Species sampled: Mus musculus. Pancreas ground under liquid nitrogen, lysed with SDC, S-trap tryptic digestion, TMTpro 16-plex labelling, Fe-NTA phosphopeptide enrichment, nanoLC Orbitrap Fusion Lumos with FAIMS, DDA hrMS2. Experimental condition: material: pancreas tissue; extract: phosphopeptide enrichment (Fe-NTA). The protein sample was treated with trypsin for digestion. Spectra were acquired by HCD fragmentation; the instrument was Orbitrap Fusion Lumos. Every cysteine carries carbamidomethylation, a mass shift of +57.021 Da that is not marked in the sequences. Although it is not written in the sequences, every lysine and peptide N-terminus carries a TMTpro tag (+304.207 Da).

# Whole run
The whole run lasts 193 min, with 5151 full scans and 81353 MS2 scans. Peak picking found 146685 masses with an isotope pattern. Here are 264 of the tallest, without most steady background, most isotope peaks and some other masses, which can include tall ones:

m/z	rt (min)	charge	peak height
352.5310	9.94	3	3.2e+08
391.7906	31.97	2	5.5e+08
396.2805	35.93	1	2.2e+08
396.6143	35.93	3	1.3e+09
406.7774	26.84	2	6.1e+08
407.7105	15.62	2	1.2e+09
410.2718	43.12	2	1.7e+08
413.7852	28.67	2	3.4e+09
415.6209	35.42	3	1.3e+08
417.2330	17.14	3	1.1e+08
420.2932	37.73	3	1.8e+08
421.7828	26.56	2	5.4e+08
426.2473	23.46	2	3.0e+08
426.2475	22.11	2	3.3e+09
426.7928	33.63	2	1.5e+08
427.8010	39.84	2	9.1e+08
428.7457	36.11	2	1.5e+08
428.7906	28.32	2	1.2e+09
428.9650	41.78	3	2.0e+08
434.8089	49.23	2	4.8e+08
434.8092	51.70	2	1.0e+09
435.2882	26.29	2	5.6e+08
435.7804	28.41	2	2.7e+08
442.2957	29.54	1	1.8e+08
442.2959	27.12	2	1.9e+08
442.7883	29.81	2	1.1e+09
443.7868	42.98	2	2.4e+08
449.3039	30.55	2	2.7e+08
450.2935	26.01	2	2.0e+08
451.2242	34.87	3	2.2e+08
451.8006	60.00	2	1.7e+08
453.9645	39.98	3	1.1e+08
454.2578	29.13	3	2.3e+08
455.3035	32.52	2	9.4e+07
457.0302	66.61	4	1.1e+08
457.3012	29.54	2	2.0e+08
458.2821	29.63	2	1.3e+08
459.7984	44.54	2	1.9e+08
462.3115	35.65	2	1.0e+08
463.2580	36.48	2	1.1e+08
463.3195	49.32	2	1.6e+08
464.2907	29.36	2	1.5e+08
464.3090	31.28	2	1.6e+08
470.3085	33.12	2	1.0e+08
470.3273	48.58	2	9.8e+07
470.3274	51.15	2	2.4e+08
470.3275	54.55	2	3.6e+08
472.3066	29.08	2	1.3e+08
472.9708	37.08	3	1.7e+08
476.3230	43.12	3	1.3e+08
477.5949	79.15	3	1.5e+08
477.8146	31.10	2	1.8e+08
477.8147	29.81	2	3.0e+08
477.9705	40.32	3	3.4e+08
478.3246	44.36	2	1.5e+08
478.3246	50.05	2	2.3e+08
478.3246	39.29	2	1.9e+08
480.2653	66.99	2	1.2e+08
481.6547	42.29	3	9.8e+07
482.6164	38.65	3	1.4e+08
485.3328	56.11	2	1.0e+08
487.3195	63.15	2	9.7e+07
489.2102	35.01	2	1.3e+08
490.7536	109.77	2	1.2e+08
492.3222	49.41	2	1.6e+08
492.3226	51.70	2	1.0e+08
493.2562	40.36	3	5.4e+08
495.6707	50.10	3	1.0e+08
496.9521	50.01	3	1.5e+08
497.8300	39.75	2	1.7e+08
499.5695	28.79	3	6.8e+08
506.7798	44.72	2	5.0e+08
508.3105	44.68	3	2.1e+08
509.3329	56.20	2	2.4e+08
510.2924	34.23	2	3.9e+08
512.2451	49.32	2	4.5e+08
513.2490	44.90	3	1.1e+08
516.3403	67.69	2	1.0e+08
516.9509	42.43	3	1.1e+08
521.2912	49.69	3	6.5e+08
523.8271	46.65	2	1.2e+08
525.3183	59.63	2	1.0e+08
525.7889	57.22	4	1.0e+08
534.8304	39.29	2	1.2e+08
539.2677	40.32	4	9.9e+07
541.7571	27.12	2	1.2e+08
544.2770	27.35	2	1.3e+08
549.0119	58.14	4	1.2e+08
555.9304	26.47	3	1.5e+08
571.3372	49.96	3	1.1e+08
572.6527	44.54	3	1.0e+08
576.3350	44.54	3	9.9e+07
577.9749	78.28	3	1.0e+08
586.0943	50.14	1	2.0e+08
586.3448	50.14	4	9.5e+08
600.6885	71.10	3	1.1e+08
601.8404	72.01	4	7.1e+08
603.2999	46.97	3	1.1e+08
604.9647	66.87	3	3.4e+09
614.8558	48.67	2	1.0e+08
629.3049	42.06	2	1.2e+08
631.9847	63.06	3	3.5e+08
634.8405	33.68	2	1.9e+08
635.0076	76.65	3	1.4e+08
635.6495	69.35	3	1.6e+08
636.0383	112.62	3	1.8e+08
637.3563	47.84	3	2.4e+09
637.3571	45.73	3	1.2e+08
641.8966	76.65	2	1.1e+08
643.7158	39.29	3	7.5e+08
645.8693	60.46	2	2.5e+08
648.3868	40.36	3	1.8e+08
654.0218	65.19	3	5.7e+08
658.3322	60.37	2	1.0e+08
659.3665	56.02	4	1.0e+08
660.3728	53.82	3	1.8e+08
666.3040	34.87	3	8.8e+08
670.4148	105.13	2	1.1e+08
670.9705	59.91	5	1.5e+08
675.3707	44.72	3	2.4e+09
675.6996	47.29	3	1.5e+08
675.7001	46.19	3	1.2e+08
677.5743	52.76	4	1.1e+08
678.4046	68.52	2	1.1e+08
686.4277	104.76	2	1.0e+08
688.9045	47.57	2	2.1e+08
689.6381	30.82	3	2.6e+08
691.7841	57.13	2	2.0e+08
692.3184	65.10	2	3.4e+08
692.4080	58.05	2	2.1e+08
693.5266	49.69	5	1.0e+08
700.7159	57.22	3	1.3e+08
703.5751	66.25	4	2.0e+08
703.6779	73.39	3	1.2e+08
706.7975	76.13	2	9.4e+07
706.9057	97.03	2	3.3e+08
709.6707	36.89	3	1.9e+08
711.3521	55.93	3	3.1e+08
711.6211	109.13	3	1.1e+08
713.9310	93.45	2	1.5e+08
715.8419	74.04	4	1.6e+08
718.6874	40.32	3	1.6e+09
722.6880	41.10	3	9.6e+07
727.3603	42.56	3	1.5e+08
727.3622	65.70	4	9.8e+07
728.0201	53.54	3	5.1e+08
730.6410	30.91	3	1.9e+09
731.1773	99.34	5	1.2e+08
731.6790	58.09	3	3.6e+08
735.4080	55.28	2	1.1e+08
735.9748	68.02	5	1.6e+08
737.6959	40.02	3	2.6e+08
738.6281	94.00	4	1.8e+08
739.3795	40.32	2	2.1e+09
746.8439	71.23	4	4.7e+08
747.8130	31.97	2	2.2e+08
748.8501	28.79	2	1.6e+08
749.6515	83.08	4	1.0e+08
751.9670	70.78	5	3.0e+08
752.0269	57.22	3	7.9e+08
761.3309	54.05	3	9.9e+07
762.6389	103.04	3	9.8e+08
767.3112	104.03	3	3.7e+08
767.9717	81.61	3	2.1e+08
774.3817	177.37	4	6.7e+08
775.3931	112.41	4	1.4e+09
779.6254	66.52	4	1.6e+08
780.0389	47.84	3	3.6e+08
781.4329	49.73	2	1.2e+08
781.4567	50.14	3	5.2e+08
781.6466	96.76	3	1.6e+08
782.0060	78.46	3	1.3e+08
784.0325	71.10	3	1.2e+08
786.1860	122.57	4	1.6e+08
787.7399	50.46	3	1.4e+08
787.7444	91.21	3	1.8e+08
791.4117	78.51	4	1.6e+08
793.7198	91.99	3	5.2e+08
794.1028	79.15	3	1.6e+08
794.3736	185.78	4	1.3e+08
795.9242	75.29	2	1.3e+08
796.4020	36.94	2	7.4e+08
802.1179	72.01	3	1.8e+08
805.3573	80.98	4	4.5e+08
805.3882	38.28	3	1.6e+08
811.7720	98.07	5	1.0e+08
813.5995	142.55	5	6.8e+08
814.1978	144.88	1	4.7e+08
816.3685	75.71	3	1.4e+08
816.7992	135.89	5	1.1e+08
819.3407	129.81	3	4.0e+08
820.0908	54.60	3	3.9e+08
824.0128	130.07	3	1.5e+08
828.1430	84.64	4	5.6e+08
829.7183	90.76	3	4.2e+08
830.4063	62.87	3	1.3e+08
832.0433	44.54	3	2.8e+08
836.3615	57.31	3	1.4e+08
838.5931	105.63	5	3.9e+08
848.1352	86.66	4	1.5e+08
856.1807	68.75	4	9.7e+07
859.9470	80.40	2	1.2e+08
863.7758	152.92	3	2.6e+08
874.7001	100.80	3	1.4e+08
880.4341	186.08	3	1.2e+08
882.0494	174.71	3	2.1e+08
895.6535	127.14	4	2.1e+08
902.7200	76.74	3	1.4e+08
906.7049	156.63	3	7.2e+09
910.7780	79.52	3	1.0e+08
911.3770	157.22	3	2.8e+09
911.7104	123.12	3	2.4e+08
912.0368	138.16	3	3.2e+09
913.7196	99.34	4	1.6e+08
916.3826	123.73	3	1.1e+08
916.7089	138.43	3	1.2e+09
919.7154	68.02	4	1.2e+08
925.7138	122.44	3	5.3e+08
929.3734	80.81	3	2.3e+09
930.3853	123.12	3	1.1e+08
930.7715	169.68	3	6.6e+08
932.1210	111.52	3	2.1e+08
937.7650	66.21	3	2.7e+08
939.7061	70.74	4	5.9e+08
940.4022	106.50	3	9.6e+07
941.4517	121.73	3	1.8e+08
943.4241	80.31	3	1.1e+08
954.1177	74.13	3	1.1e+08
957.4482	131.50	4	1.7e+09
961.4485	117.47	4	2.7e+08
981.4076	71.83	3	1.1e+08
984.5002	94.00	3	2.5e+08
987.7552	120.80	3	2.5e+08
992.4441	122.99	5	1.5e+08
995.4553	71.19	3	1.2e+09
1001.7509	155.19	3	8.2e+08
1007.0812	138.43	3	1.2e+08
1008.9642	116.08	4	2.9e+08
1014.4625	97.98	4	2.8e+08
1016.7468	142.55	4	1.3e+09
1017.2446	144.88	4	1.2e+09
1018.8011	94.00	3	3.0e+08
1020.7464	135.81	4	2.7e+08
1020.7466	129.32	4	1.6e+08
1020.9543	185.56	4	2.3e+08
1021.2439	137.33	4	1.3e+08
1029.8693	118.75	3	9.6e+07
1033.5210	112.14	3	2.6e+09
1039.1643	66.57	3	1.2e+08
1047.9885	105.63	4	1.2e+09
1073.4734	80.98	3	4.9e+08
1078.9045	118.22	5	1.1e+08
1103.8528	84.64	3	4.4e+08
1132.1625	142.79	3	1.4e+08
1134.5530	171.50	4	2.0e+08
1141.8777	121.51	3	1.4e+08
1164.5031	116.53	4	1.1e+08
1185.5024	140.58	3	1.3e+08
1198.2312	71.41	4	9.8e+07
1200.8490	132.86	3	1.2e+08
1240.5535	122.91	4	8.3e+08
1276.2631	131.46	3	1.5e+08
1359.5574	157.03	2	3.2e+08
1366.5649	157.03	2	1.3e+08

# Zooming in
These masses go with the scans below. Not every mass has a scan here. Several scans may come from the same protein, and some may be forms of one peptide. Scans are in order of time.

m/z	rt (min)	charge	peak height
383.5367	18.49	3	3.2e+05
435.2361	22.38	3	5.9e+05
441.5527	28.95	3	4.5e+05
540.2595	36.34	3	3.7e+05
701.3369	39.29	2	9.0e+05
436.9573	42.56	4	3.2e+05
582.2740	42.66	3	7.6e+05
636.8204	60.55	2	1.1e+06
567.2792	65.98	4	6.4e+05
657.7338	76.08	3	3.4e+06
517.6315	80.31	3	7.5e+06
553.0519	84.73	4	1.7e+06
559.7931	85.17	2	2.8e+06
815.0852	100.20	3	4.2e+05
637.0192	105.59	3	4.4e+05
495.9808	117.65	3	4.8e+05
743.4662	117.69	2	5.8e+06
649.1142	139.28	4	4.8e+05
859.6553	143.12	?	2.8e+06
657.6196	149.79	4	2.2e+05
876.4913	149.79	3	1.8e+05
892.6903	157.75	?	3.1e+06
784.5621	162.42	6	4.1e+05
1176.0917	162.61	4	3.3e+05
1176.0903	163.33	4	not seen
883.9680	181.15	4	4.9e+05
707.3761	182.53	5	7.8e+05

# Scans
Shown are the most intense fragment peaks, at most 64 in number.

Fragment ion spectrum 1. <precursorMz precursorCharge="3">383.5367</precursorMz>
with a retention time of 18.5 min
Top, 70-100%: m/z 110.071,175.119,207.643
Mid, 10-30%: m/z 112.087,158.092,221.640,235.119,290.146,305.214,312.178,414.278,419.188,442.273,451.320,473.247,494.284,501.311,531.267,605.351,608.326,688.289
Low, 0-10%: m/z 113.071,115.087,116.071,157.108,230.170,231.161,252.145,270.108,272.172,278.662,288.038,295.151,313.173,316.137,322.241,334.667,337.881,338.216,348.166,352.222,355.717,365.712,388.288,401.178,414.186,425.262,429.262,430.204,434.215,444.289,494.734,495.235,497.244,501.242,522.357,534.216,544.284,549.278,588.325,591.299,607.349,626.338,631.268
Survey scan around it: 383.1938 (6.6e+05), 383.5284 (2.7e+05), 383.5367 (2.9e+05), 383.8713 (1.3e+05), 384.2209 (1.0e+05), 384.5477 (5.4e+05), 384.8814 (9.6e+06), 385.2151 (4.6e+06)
What each peak is: {"175.119": "y1 +R", "290.146": "y2 +D", "419.188": "y3 +E", "534.216": "y4 +D", "631.268": "y5 +P", "316.137": "y5++", "688.289": "y6 +G", "231.161": "b1++ +R", "365.712": "b4++ +GPD", "157.108": "y1-H2O", "158.092": "y1-NH3", "401.178": "y3-H2O", "501.311": "b2-NH3", "270.108": "int(GPD)", "112.087": "immonium R-NH3", "305.214": "whole tag"}
Best match: RGPDEDR
Reliability: very strong, 99%
Source protein: Eukaryotic translation initiation factor 3 subunit A (Eif3a, P23116)

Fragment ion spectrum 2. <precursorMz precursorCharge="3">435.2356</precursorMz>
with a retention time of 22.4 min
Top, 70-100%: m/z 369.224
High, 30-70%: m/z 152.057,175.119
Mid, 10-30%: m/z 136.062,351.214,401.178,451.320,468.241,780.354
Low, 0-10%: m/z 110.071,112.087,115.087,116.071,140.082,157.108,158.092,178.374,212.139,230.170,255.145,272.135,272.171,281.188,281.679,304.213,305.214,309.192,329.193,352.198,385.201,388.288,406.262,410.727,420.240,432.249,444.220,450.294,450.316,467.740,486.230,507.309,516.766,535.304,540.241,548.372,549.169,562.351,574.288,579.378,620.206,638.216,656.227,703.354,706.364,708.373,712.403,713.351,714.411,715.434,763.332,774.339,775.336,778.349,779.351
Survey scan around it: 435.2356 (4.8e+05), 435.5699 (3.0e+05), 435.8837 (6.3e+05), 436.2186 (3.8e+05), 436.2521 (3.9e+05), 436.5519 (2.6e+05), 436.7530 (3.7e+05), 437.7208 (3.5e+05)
What each peak is: {"175.119": "y1 +R", "272.171": "y2 +P", "369.224": "y3 +P", "385.201": "y6++ +ERD", "406.262": "b1 +T", "535.304": "b2 +E", "410.727": "b4++ +ER", "468.241": "b5++ +D", "516.766": "b6++ +P", "157.108": "y1-H2O", "158.092": "y1-NH3", "255.145": "y2-NH3", "351.214": "y3-H2O", "352.198": "y3-NH3", "507.309": "a2", "272.135": "int(RD)", "401.178": "int(ERD)", "112.087": "immonium R-NH3", "305.214": "whole tag"}
Best match: TEERDPPR
Reliability: very strong, 99%
Source protein: Eukaryotic translation initiation factor 3 subunit A (Eif3a, P23116)

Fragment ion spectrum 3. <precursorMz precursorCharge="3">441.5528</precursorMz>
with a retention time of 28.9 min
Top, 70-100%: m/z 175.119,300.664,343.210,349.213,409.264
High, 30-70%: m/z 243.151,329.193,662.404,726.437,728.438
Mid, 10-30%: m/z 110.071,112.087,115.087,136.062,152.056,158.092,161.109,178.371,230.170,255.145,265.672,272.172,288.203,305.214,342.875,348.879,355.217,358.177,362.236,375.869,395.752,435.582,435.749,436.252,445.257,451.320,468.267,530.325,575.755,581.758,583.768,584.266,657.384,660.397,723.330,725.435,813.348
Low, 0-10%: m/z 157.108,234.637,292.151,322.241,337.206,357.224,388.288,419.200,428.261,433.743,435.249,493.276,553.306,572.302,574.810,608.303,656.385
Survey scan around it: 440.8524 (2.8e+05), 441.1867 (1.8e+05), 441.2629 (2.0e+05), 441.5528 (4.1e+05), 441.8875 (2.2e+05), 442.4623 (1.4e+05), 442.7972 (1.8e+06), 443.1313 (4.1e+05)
What each peak is: {"175.119": "y1 +R", "272.172": "y2 +P", "329.193": "y3 +G", "243.151": "y4++ +R", "300.664": "y5++ +D", "358.177": "y6++ +D", "362.236": "b1 +G", "493.276": "b2 +M", "608.303": "b3 +D", "723.330": "b4 +D", "157.108": "y1-H2O", "158.092": "y1-NH3", "255.145": "y2-NH3", "468.267": "y4-NH3", "234.637": "y4-NH3++", "292.151": "y5-NH3++", "813.348": "y7-NH3", "112.087": "immonium R-NH3", "305.214": "whole tag"}
Best match: GMDDDRGPR
Reliability: very strong, 99%
Source protein: Eukaryotic translation initiation factor 3 subunit A (Eif3a, P23116)

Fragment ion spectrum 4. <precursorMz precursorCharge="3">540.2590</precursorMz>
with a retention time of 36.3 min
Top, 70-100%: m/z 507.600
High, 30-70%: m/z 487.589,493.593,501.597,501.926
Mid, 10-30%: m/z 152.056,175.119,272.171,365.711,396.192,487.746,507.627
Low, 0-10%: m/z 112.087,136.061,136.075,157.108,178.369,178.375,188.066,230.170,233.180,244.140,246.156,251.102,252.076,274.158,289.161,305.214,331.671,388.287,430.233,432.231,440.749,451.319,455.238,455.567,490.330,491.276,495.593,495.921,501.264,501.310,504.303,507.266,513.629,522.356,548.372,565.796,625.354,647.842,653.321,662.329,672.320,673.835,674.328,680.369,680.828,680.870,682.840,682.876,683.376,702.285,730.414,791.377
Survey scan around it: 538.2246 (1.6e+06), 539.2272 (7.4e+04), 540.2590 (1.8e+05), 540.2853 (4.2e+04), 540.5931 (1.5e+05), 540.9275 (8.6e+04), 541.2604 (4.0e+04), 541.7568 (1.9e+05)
What each peak is: {"175.119": "y1 +R", "730.414": "b4", "365.711": "b4++", "430.233": "b5++ +E", "487.746": "b6++ +D", "565.796": "b7++ +R", "157.108": "y1-H2O", "244.140": "y2-H3PO4", "274.158": "y4-H3PO4++", "662.329": "y5-H3PO4", "331.671": "y5-H3PO4++", "791.377": "y6-H3PO4", "396.192": "y6-H3PO4++", "501.310": "b2-NH3", "673.835": "b9-H3PO4++", "507.600": "precursor-H3PO4+++", "112.087": "immonium R-NH3", "305.214": "whole tag"}
Best match: RGPDEDRFS(+79.97)R
Reliability: very strong, 99%
Source protein: Eukaryotic translation initiation factor 3 subunit A (Eif3a, P23116)

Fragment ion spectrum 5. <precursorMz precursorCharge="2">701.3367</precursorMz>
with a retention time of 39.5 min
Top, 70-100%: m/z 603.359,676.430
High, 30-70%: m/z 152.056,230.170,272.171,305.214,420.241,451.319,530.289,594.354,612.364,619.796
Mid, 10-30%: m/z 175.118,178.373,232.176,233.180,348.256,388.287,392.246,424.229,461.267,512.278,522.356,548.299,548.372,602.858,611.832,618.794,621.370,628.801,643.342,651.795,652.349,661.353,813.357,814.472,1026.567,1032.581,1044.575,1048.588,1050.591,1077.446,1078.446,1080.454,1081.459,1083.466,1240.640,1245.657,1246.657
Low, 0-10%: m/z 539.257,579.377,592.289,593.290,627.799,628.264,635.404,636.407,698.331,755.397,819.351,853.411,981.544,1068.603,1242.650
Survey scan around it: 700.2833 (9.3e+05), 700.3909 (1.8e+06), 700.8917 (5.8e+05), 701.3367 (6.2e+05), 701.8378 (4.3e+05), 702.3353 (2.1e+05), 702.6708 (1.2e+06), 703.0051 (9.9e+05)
What each peak is: {"451.319": "y1 +K", "522.356": "y2 +A", "579.377": "y3 +G", "676.430": "y4 +P", "392.246": "b1 +S", "461.267": "b2-H3PO4", "628.264": "b3-H3PO4", "652.349": "precursor-H3PO4++", "305.214": "whole tag"}
Best match: SS(+79.97)S(+79.97)PGAK
Reliability: very strong, 98%
Source protein: Nuclear factor of activated T-cells, cytoplasmic 2 (Nfatc2, Q60591)

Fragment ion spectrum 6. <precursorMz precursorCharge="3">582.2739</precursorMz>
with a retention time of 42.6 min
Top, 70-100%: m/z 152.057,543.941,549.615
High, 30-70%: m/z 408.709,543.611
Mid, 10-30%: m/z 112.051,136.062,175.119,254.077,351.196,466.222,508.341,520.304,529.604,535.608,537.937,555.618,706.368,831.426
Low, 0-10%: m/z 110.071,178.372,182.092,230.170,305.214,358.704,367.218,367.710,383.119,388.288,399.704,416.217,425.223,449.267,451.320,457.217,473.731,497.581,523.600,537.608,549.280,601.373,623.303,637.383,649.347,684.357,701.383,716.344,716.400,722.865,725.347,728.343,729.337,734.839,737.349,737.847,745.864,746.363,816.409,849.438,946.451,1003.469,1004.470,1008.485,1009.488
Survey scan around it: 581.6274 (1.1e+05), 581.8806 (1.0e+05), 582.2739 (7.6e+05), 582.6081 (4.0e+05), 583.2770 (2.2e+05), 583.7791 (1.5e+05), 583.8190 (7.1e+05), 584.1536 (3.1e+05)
What each peak is: {"175.119": "y1 +R", "701.383": "y5", "351.196": "y5++", "816.409": "y6 +D", "408.709": "y6++", "466.222": "y7++ +D", "684.357": "y5-NH3", "399.704": "y6-H2O++", "457.217": "y7-H2O++", "601.373": "b3-H3PO4", "716.400": "b4-H3PO4", "358.704": "b4-H3PO4++", "831.426": "b5-H3PO4", "416.217": "b5-H3PO4++", "946.451": "b6-H3PO4", "473.731": "b6-H3PO4++", "549.615": "precursor-H3PO4+++", "305.214": "whole tag"}
Best match: RGT(+79.97)DDDRPSWR
Reliability: very strong, 99%
Source protein: Eukaryotic translation initiation factor 3 subunit A (Eif3a, P23116)

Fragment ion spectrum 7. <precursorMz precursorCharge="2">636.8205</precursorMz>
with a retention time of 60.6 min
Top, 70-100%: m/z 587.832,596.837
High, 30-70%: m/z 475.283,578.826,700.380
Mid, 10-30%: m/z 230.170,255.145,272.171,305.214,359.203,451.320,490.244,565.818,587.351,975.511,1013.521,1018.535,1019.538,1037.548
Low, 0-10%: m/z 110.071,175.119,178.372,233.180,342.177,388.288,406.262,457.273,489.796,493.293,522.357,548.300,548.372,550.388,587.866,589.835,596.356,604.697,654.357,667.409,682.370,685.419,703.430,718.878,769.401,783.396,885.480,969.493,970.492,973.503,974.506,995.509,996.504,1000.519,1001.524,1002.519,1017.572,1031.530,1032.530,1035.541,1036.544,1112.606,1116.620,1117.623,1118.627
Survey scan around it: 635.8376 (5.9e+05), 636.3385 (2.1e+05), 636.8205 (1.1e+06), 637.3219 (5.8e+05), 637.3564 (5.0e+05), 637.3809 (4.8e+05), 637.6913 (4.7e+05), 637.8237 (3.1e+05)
What each peak is: {"175.119": "y1 +R", "272.171": "y2 +P", "359.203": "y3 +S", "490.244": "y4 +M", "700.380": "y6 +PI", "406.262": "b1 +T", "783.396": "b4 +S(+79.97)PI", "255.145": "y2-NH3", "342.177": "y3-NH3", "682.370": "y6-H2O", "769.401": "y7-H3PO4", "475.283": "b2-H3PO4", "685.419": "b4-H3PO4", "587.832": "precursor-H3PO4++", "305.214": "whole tag"}
Best match: TS(+79.97)PIMSPR
Reliability: very strong, 99%
Source protein: Nuclear factor of activated T-cells, cytoplasmic 2 (Nfatc2, Q60591)

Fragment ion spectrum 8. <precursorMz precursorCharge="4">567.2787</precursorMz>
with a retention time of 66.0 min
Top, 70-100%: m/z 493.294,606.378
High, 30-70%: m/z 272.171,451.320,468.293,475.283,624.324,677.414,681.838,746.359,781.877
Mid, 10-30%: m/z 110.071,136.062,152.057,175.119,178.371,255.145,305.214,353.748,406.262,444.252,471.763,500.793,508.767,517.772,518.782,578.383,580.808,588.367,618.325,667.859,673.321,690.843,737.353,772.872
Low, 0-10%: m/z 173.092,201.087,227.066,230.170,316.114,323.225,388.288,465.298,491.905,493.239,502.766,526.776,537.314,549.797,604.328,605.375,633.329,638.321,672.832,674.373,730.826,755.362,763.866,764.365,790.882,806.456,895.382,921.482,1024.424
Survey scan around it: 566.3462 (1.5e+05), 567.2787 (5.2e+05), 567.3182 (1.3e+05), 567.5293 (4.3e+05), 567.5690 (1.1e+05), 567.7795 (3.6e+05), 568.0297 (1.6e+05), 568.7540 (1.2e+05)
What each peak is: {"175.119": "y1 +R", "272.171": "y2 +P", "468.293": "y4 +PV", "493.239": "y8++", "730.826": "y12++", "406.262": "b1 +T", "493.294": "b2 +S", "606.378": "b3 +L", "677.414": "b4 +A", "806.456": "b5 +E", "921.482": "b6 +D", "255.145": "y2-NH3", "537.314": "y5-H3PO4", "674.373": "y6-H3PO4", "444.252": "y8-H3PO4++", "500.793": "y9-H3PO4++", "580.808": "y10-H3PO4++", "624.324": "y11-H3PO4++", "681.838": "y12-H3PO4++", "746.359": "y13-H3PO4++", "781.877": "y14-H3PO4++", "475.283": "b2-H2O", "588.367": "b3-H2O", "465.298": "a2", "578.383": "a3", "173.092": "int(AE-CO)", "201.087": "int(AE)", "316.114": "int(AED)", "110.071": "immonium H", "305.214": "whole tag"}
Best match: TSLAEDSCLGRHS(+79.97)PVPR
Reliability: very strong, 99%
Source protein: Nuclear factor of activated T-cells, cytoplasmic 2 (Nfatc2, Q60591)

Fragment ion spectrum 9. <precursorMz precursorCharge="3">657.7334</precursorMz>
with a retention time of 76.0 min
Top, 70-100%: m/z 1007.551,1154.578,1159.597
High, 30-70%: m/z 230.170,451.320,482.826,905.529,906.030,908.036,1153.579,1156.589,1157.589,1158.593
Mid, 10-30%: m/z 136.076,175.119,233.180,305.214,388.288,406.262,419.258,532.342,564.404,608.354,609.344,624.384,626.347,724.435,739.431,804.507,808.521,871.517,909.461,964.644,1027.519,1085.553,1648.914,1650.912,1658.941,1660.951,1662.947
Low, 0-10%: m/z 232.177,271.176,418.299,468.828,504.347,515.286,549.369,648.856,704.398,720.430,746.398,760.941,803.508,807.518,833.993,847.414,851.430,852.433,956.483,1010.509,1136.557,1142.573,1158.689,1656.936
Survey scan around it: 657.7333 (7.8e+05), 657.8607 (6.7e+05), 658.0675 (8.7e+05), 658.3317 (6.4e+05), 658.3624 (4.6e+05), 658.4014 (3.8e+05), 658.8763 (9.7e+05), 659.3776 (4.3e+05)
What each peak is: {"451.320": "y1 +K", "564.404": "y2 +L", "724.435": "y3 +C", "1007.551": "y6 +PGE", "720.430": "y7++ +K", "419.258": "b1 +N", "532.342": "b2 +L", "964.644": "b3 +K", "482.826": "b3++", "624.384": "b6++ +PGE", "704.398": "b7++ +C", "760.941": "b8++ +L", "504.347": "a2", "305.214": "whole tag"}
Best match: NLKPGECLK
Reliability: very strong, 99%
Source protein: Galectin-1 (Lgals1, P16045)

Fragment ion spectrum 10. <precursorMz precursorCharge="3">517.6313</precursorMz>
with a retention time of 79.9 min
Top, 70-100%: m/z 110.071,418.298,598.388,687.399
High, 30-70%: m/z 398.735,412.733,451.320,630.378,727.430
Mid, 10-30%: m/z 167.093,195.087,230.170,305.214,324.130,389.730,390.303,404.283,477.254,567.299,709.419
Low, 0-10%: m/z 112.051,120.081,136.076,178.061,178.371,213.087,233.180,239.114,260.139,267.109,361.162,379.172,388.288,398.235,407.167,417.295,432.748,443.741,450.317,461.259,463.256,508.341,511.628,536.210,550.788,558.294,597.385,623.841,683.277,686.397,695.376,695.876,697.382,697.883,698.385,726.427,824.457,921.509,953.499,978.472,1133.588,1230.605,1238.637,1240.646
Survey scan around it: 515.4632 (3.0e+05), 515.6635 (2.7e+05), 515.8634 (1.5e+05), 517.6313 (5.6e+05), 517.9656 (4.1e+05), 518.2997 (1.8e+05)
What each peak is: {"451.320": "y1 +K", "598.388": "y2 +F", "727.430": "y3 +E", "432.748": "y4++ +H", "921.509": "y5 +G", "461.259": "y5++", "1133.588": "y7 +PD", "567.299": "y7++", "418.298": "b1 +L", "630.378": "b3 +PD", "687.399": "b4 +G", "824.457": "b5 +H", "412.733": "b5++", "953.499": "b6 +E", "477.254": "b6++", "550.788": "b7++ +F", "709.419": "y3-H2O", "558.294": "y7-H2O++", "390.303": "a1", "511.628": "precursor-H2O+++", "167.093": "int(GH-CO)", "195.087": "int(GH)", "213.087": "int(PD)", "239.114": "int(HE-CO)", "267.109": "int(HE)", "324.130": "int(GHE)", "407.167": "int(PDGH)", "536.210": "int(PDGHE)", "683.277": "int(PDGHEF)", "110.071": "immonium H", "120.081": "immonium F", "305.214": "whole tag"}
Best match: LPDGHEFK
Reliability: very strong, 99%
Source protein: Galectin-1 (Lgals1, P16045)

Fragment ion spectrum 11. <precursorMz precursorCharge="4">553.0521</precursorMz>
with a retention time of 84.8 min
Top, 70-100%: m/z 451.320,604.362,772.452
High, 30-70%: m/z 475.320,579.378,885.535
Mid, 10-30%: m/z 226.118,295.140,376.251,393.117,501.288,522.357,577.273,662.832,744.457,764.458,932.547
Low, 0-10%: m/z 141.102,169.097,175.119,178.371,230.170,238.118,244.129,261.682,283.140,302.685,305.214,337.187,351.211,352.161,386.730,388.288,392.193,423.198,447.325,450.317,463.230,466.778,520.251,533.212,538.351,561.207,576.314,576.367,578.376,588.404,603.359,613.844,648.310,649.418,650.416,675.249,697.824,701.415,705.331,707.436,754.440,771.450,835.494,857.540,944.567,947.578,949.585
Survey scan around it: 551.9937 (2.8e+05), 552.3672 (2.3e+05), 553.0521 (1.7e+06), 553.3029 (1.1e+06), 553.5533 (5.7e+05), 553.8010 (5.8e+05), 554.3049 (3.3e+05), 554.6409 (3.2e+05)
What each peak is: {"451.320": "y1 +K", "522.357": "y2 +A", "261.682": "y2++", "579.378": "y3 +G", "650.416": "y4 +A", "707.436": "y5 +G", "764.458": "y6 +G", "835.494": "y7 +A", "932.547": "y8 +P", "466.778": "y8++", "662.832": "y11++ +PQS(+79.97)", "376.251": "b1 +A", "475.320": "b2 +V", "604.362": "b3 +E", "701.415": "b4 +P", "772.452": "b5 +A", "885.535": "b6 +L", "501.288": "y9-H3PO4++", "613.844": "y11-H3PO4++", "754.440": "b5-H2O", "447.325": "a2", "576.367": "a3", "744.457": "a5", "857.540": "a6", "141.102": "int(PA-CO)", "169.097": "int(PA)", "226.118": "int(PQ)", "283.140": "int(PAGG)", "393.117": "int(PQS(+79.97))", "561.207": "int(PQS(+79.97)PA)", "305.214": "whole tag"}
Best match: AVEPALPQS(+79.97)PAGGAGAK
Reliability: very strong, 99%
Source protein: Ribosome biogenesis protein SLX9 homolog (Slx9, P58468)

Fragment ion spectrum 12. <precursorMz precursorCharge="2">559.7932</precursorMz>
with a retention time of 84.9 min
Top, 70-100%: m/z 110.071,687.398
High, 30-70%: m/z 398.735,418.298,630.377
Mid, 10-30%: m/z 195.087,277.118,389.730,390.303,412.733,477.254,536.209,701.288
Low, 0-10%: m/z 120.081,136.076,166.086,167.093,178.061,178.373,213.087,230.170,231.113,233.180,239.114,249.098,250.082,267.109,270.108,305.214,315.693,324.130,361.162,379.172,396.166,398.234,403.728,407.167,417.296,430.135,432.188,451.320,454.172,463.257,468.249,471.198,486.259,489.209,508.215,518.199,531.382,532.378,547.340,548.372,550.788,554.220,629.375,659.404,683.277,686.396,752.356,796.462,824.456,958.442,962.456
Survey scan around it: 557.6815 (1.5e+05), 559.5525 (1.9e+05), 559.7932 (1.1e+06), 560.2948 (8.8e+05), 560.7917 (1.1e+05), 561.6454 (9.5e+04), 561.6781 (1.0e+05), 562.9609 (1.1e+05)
Relative to scan 10, this peptide measures about 432.30 Da lighter. Recurring here: scan 10's b1, b3, b4, b5, b5++ and b6++. Moved by the same mass: that scan's y2 to 166.086 (y1 here), y5 to 489.209 (y4 here), y7 to 701.288 (y6 here).
What each peak is: {"166.086": "y1 +F", "432.188": "y3 +HE", "489.209": "y4 +G", "701.288": "y6 +PD", "418.298": "b1 +L", "630.377": "b3 +PD", "687.398": "b4 +G", "824.456": "b5 +H", "412.733": "b5++", "477.254": "b6++ +E", "277.118": "y2-H2O", "471.198": "y4-H2O", "683.277": "y6-H2O", "403.728": "b5-H2O++", "468.249": "b6-H2O++", "390.303": "a1", "659.404": "a4", "796.462": "a5", "550.788": "precursor-H2O++", "167.093": "int(GH-CO)", "195.087": "int(GH)", "213.087": "int(PD)", "239.114": "int(HE-CO)", "249.098": "int(HE-H2O)", "267.109": "int(HE)", "270.108": "int(PDG)", "324.130": "int(GHE)", "407.167": "int(PDGH)", "536.209": "int(PDGHE)", "110.071": "immonium H", "120.081": "immonium F", "305.214": "whole tag"}
Best match: LPDGHEF
Reliability: strong, 90%
Source protein: Galectin-1 (Lgals1, P16045)

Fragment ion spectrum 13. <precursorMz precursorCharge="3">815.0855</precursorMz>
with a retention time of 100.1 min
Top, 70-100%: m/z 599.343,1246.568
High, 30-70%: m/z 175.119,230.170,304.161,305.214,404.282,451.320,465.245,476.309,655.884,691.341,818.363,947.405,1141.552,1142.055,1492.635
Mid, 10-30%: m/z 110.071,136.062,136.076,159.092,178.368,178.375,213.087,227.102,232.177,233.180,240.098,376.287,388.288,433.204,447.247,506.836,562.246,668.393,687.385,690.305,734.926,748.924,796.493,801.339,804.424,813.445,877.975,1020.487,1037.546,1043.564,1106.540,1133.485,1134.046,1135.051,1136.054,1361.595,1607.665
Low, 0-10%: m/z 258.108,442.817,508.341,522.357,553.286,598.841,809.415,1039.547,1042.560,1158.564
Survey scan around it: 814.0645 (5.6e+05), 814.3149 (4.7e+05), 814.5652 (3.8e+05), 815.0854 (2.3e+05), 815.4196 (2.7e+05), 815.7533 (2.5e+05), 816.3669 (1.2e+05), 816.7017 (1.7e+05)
What each peak is: {"175.119": "y1 +R", "304.161": "y2 +E", "433.204": "y3 +E", "562.246": "y4 +E", "690.305": "y5 +Q", "818.363": "y6 +Q", "947.405": "y7 +E", "1133.485": "y8 +W", "1246.568": "y9 +L", "1361.595": "y10 +D", "1492.635": "y11 +M", "1607.665": "y12 +D", "1020.487": "y13++ +K", "404.282": "b1 +V", "476.309": "b3++ +KD", "599.343": "b5++ +MD", "655.884": "b6++ +L", "748.924": "b7++ +W", "813.445": "b8++ +E", "801.339": "y6-NH3", "376.287": "a1", "809.415": "precursor-NH3+++", "240.098": "int(EQ-H2O)", "258.108": "int(EQ)", "159.092": "immonium W", "305.214": "whole tag"}
Best match: VKDMDLWEQQEEER
Reliability: very strong, 99%
Source protein: Eukaryotic translation initiation factor 3 subunit A (Eif3a, P23116)

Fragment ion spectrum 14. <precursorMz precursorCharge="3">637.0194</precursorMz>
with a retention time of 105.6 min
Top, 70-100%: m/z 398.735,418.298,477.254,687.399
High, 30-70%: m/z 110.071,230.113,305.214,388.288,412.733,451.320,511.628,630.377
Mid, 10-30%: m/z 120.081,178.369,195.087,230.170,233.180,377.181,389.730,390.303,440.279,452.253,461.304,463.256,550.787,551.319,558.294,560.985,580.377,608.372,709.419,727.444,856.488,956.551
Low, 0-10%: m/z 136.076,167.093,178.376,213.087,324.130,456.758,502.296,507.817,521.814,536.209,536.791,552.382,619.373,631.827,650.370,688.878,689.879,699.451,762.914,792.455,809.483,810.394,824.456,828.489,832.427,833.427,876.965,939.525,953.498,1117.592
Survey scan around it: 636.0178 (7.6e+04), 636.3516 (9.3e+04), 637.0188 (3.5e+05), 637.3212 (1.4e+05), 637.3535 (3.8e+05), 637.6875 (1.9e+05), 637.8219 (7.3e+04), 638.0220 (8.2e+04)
Against scan 10, this peptide measures about 358.16 Da heavier. Recurring here: scan 10's b1, b3, b4, b5, b5++, b6, b6++ and b7++. Shifted by that mass: that scan's y1 to 809.483 (y4 here), y2 to 956.551 (y5 here).
What each peak is: {"230.113": "y2 +PN", "377.181": "y3 +F", "809.483": "y4 +K", "956.551": "y5 +F", "418.298": "b1 +L", "630.377": "b3 +PD", "687.399": "b4 +G", "824.456": "b5 +H", "412.733": "b5++", "953.498": "b6 +E", "477.254": "b6++", "550.787": "b7++ +F", "213.087": "y2-NH3", "792.455": "y4-NH3", "939.525": "y5-NH3", "631.827": "y8-NH3++", "390.303": "a1", "167.093": "int(GH-CO)", "195.087": "int(GH)", "324.130": "int(GHE)", "536.209": "int(PDGHE)", "552.382": "int(FK-CO)", "580.377": "int(FK)", "709.419": "int(EFK)", "727.444": "int(FKF)", "856.488": "int(EFKF)", "110.071": "immonium H", "120.081": "immonium F", "305.214": "whole tag"}
Best match: LPDGHEFKFPN
Reliability: very strong, 99%
Source protein: Galectin-1 (Lgals1, P16045)

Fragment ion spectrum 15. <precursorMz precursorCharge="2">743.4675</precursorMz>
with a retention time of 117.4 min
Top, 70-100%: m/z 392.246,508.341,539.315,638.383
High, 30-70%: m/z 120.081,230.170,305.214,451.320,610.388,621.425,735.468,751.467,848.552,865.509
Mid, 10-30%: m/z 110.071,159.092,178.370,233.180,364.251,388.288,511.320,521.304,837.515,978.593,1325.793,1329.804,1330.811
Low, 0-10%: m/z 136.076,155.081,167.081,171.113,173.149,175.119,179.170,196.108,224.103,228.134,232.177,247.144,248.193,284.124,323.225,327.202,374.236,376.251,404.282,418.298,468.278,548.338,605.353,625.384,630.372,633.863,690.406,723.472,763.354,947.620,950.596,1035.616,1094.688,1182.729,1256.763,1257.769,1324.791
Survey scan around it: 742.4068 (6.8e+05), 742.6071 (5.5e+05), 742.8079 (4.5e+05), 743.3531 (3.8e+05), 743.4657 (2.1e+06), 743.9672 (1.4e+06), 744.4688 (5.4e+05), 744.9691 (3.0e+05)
What each peak is: {"451.320": "y1 +K", "508.341": "y2 +G", "621.425": "y3 +L", "735.468": "y4 +N", "848.552": "y5 +L", "947.620": "y6 +V", "1094.688": "y7 +F", "392.246": "b1 +S", "539.315": "b2 +F", "638.383": "b3 +V", "751.467": "b4 +L", "865.509": "b5 +N", "978.593": "b6 +L", "1035.616": "b7 +G", "521.304": "b2-H2O", "364.251": "a1", "511.320": "a2", "610.388": "a3", "723.472": "a4", "837.515": "a5", "950.596": "a6", "171.113": "int(LG)", "228.134": "int(LN)", "247.144": "int(FV)", "327.202": "int(VLN)", "120.081": "immonium F", "305.214": "whole tag"}
Best match: SFVLNLGK
Reliability: very strong, 99%
Source protein: Galectin-1 (Lgals1, P16045)

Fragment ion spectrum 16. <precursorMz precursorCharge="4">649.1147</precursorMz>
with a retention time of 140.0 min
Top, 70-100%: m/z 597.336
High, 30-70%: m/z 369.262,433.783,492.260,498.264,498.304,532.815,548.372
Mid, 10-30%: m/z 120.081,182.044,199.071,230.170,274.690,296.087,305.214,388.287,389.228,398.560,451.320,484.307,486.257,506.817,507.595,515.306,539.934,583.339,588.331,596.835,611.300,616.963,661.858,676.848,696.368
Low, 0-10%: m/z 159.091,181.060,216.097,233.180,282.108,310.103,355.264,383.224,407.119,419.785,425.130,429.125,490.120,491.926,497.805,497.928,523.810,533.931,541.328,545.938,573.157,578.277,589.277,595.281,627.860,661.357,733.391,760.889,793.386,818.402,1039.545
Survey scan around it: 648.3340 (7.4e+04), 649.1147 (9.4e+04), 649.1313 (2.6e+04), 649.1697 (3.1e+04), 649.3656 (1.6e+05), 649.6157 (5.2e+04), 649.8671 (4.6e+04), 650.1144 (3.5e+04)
What each peak is: {"451.320": "y1 +K", "548.372": "y2 +P", "274.690": "y2++", "515.306": "y6++", "676.848": "b9++", "733.391": "b10++ +L", "611.300": "b8-H2O++", "627.860": "b9-H3PO4++", "159.091": "immonium W", "305.214": "whole tag"}
Best match: RNSAPES(+79.97)ILLVPPTWPK
Reliability: moderate, 75%
Could also be: RNS(+79.97)APESILLVPPTWPK, very weak, 15%
Localization is not certain.
Source protein: Nuclear factor of activated T-cells, cytoplasmic 2 (Nfatc2, Q60591)

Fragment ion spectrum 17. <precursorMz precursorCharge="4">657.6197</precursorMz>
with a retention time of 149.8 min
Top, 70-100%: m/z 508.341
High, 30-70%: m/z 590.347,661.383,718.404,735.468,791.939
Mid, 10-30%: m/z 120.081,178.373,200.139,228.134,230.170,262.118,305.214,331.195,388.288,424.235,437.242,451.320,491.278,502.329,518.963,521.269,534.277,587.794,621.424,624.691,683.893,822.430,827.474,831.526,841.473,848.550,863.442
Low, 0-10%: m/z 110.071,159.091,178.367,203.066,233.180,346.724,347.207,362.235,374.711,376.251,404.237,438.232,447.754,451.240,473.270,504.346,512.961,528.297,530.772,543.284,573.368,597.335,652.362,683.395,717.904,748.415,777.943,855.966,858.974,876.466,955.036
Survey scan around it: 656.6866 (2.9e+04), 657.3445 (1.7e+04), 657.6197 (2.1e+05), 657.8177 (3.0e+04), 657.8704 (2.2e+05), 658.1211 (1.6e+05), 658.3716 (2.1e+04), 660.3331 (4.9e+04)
Compared with scan 15, the neutral mass is about 1141.53 Da heavier. Recurring here: scan 15's y1, y2, y3, y4 and y5.
What each peak is: {"451.320": "y1 +K", "508.341": "y2 +G", "621.424": "y3 +L", "735.468": "y4 +N", "848.550": "y5 +L", "362.235": "b1 +G", "491.278": "b2 +E", "590.347": "b3 +V", "661.383": "b4 +A", "748.415": "b5 +S", "863.442": "b6 +D", "683.893": "b8++ +AK", "831.526": "y5-NH3", "473.270": "b2-H2O", "718.404": "b9-H3PO4++", "791.939": "b10-H3PO4++", "841.473": "b11-H3PO4++", "955.036": "b13-H3PO4++", "200.139": "int(LN-CO)", "203.066": "int(SD)", "228.134": "int(LN)", "504.346": "int(AK)", "120.081": "immonium F", "305.214": "whole tag"}
Best match: GEVASDAKS(+79.97)FVLNLGK
Reliability: very strong, 99%
Source protein: Galectin-1 (Lgals1, P16045)

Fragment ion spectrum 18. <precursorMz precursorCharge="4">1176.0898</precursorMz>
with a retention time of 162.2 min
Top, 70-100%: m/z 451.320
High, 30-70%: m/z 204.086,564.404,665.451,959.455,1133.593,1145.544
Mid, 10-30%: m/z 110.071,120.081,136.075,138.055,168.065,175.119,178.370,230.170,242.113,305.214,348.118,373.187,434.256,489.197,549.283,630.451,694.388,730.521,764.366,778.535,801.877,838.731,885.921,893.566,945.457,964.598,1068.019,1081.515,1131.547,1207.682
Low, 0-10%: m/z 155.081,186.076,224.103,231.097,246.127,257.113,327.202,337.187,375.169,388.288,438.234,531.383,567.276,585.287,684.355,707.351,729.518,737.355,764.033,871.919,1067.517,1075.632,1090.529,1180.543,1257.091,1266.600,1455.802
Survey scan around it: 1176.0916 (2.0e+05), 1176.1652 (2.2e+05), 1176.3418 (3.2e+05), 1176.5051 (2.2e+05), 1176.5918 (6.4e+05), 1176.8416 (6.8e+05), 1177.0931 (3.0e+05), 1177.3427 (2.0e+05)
What each peak is: {"451.320": "y1 +K", "564.404": "y2 +I", "665.451": "y3 +T", "778.535": "y4 +L", "893.566": "y5 +D", "964.598": "y6 +A", "1207.682": "y8 +DQ", "1455.802": "y10 +TF", "434.256": "b1 +E", "549.283": "b2 +D", "707.351": "b4 +GT", "1180.543": "b8", "737.355": "b10++ +HR", "801.877": "b11++ +E", "567.276": "b12+++ +P", "885.921": "b13++ +A", "959.455": "b14++ +F", "1081.515": "b16++ +PF", "1145.544": "b17++ +Q", "764.033": "b17+++", "1075.632": "y7-NH3", "1257.091": "b20-H2O++", "155.081": "int(PG)", "224.103": "int(PGS-H2O)", "231.097": "int(TE)", "242.113": "int(PGS)", "373.187": "int(PFQ)", "375.169": "int(CIT)", "585.287": "int(PGSITE)", "110.071": "immonium H", "120.081": "immonium F", "305.214": "whole tag", "764.366": "b17+++ isotope"}
Best match: EDGTWGTEHREPAFPFQPGSITEVCITFDQADLTIK
Reliability: very strong, 98%
Source protein: Galectin-1 (Lgals1, P16045)

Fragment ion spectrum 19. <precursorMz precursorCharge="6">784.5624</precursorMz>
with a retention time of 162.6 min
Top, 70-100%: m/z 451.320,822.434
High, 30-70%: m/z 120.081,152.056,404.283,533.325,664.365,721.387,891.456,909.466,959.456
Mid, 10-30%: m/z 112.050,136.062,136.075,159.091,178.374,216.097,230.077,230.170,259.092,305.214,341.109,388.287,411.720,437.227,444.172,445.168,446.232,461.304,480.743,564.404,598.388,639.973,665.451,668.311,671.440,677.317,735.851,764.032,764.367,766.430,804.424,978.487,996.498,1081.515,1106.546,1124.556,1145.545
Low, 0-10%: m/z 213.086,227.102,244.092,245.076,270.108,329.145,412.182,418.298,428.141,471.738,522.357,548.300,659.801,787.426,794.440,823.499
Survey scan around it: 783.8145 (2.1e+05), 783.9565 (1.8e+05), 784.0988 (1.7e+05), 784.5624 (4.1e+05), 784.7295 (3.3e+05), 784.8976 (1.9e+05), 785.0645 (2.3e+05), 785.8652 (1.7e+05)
What each peak is: {"451.320": "y1 +K", "564.404": "y2 +I", "665.451": "y3 +T", "959.456": "b14++", "639.973": "b14+++", "1081.515": "b16++ +PF", "1145.545": "b17++ +Q", "764.032": "b17+++", "120.081": "immonium F", "159.091": "immonium W", "305.214": "whole tag", "764.367": "b17+++ isotope"}
Best match: EDGTWGTEHREPAFPFQPGSITEVCITFDQADLTIK as its M+1 isotope
Reliability: weak, 60%
Source protein: Galectin-1 (Lgals1, P16045), if the peptide is right

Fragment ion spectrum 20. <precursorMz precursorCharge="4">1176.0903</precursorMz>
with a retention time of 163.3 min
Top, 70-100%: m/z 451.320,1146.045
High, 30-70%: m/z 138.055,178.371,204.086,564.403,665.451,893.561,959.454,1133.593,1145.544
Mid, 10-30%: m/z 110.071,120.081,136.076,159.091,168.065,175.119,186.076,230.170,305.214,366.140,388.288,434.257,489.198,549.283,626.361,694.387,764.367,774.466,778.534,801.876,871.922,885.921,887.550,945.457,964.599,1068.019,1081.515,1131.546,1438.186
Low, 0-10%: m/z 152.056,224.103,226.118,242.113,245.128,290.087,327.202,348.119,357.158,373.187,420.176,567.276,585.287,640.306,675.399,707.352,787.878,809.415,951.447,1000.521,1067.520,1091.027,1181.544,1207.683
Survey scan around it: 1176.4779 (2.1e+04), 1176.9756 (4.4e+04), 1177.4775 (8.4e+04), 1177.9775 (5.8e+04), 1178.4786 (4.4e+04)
The same precursor as scan 18. Recurring here: scan 18's b17++, y1, y2, y3, y4, y5, y6 and y8.
What each peak is: {"451.320": "y1 +K", "564.403": "y2 +I", "665.451": "y3 +T", "778.534": "y4 +L", "893.561": "y5 +D", "964.599": "y6 +A", "1207.683": "y8 +DQ", "434.257": "b1 +E", "549.283": "b2 +D", "707.352": "b4 +GT", "801.876": "b11++", "567.276": "b12+++ +P", "885.921": "b13++ +A", "959.454": "b14++ +F", "1081.515": "b16++ +PF", "1145.544": "b17++ +Q", "224.103": "int(PGS-H2O)", "226.118": "int(QP)", "242.113": "int(PGS)", "245.128": "int(FP)", "373.187": "int(PFQ)", "585.287": "int(PGSITE)", "110.071": "immonium H", "120.081": "immonium F", "159.091": "immonium W", "305.214": "whole tag", "1146.045": "b17++ isotope"}
Best match: EDGTWGTEHREPAFPFQPGSITEVCITFDQADLTIK
Reliability: strong, 90%
Source protein: Galectin-1 (Lgals1, P16045)

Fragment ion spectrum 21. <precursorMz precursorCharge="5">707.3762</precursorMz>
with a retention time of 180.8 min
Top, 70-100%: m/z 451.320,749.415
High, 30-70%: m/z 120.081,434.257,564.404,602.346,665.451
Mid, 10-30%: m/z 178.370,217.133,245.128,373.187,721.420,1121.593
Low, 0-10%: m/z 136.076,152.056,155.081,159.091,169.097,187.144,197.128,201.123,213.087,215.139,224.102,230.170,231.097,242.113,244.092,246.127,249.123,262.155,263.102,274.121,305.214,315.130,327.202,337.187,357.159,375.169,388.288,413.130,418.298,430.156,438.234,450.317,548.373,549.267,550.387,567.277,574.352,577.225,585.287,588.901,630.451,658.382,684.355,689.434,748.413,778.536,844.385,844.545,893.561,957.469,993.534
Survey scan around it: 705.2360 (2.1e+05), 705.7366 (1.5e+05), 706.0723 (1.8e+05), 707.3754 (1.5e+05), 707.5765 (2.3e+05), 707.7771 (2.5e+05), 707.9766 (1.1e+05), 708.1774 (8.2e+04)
Compared with scan 18, the neutral mass is about 1168.49 Da lighter. Shared peaks include scan 18's b1, y1, y2, y3, y4 and y5.
What each peak is: {"451.320": "y1 +K", "564.404": "y2 +I", "665.451": "y3 +T", "778.536": "y4 +L", "893.561": "y5 +D", "434.257": "b1 +E", "602.346": "b3 +PA", "749.415": "b4 +F", "993.534": "b6 +PF", "1121.593": "b7 +Q", "574.352": "a3", "721.420": "a4", "155.081": "int(PG)", "169.097": "int(PA)", "187.144": "int(IT-CO)", "197.128": "int(IT-H2O)", "201.123": "int(SI)", "213.087": "int(TE-H2O)", "215.139": "int(IT)", "217.133": "int(FP-CO)", "224.102": "int(PGS-H2O)", "231.097": "int(TE)", "242.113": "int(PGS)", "244.092": "int(DQ)", "245.128": "int(FP)", "246.127": "int(CI-CO)", "249.123": "int(TF)", "263.102": "int(FD)", "274.121": "int(CI)", "315.130": "int(DQA)", "357.159": "int(CIT-H2O)", "373.187": "int(PFQ)", "375.169": "int(CIT)", "430.156": "int(DQAD)", "585.287": "int(PGSITE)", "120.081": "immonium F", "305.214": "whole tag"}
Best match: EPAFPFQPGSITEVCITFDQADLTIK
Reliability: strong, 90%
Source protein: Galectin-1 (Lgals1, P16045)

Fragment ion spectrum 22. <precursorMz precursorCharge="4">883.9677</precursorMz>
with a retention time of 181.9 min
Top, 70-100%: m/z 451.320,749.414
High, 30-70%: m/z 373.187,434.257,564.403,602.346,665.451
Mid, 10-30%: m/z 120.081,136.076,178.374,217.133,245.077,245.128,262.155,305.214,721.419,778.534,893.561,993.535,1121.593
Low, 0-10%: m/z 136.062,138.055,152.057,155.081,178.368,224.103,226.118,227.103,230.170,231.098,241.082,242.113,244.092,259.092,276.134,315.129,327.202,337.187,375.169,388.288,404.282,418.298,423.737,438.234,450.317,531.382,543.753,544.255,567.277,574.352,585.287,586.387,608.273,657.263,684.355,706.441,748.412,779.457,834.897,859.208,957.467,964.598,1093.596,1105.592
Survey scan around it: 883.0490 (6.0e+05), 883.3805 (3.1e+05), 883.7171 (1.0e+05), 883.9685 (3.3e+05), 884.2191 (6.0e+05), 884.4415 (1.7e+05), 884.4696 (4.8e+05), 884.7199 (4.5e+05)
Same neutral mass as scan 21, at another charge. Shared peaks include that scan's b4, b6, b7, y1, y2, y3, y4 and y5.
What each peak is: {"451.320": "y1 +K", "564.403": "y2 +I", "665.451": "y3 +T", "778.534": "y4 +L", "893.561": "y5 +D", "964.598": "y6 +A", "434.257": "b1 +E", "602.346": "b3 +PA", "749.414": "b4 +F", "993.535": "b6 +PF", "1121.593": "b7 +Q", "574.352": "a3", "721.419": "a4", "1093.596": "a7", "155.081": "int(PG)", "217.133": "int(FP-CO)", "224.103": "int(PGS-H2O)", "226.118": "int(QP)", "231.098": "int(TE)", "242.113": "int(PGS)", "244.092": "int(DQ)", "245.128": "int(FP)", "276.134": "int(FQ)", "315.129": "int(DQA)", "373.187": "int(PFQ)", "375.169": "int(CIT)", "585.287": "int(PGSITE)", "120.081": "immonium F", "305.214": "whole tag"}
Best match: EPAFPFQPGSITEVCITFDQADLTIK
Reliability: strong, 90%
Source protein: Galectin-1 (Lgals1, P16045)

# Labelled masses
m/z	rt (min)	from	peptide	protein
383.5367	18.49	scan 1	RGPDEDR	Eif3a
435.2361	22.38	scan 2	TEERDPPR	Eif3a
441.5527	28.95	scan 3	GMDDDRGPR	Eif3a
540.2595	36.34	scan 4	RGPDEDRFS(+79.97)R	Eif3a
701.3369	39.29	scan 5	SS(+79.97)S(+79.97)PGAK	Nfatc2
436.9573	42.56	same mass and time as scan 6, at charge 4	RGT(+79.97)DDDRPSWR	Eif3a
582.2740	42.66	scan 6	RGT(+79.97)DDDRPSWR	Eif3a
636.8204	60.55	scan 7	TS(+79.97)PIMSPR	Nfatc2
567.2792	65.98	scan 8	TSLAEDSCLGRHS(+79.97)PVPR	Nfatc2
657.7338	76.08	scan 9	NLKPGECLK	Lgals1
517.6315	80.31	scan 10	LPDGHEFK	Lgals1
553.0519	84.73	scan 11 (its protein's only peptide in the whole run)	AVEPALPQS(+79.97)PAGGAGAK	Slx9 (rests on one peptide)
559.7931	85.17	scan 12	LPDGHEF	Lgals1
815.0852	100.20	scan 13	VKDMDLWEQQEEER	Eif3a
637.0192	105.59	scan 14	LPDGHEFKFPN	Lgals1
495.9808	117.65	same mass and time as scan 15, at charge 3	SFVLNLGK	Lgals1
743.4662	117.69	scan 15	SFVLNLGK	Lgals1
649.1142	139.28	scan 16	RNSAPES(+79.97)ILLVPPTWPK (site uncertain)	Nfatc2
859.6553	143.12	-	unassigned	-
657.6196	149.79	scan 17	GEVASDAKS(+79.97)FVLNLGK	Lgals1
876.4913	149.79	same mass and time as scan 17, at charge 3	GEVASDAKS(+79.97)FVLNLGK	Lgals1
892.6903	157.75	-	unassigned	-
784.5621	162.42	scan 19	EDGTWGTEHREPAFPFQPGSITEVCITFDQADLTIK as its M+1 isotope (uncertain)	Lgals1, if the peptide is right
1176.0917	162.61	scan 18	EDGTWGTEHREPAFPFQPGSITEVCITFDQADLTIK	Lgals1
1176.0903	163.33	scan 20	EDGTWGTEHREPAFPFQPGSITEVCITFDQADLTIK	Lgals1
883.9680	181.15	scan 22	EPAFPFQPGSITEVCITFDQADLTIK	Lgals1
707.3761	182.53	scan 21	EPAFPFQPGSITEVCITFDQADLTIK	Lgals1

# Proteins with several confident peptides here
- Scans 1, 2, 3, 4, 6 and 13: 6 peptides of Eukaryotic translation initiation factor 3 subunit A (Eif3a, P23116). These scans cover residues 719-732, 970-990, 1041-1049 and 1285-1292 of its 1344 residues.
- Scans 5, 7, 8 and 16: 4 peptides of Nuclear factor of activated T-cells, cytoplasmic 2 (Nfatc2, Q60591). These scans cover residues 218-242, 247-253 and 363-379 of its 927 residues.
- Scans 9, 10, 12, 14, 15, 17, 18, 20, 21 and 22: 8 peptides of Galectin-1 (Lgals1, P16045). These scans cover residues 11-19, 22-37 and 65-111 of its 135 residues. Scan 19 may belong here too.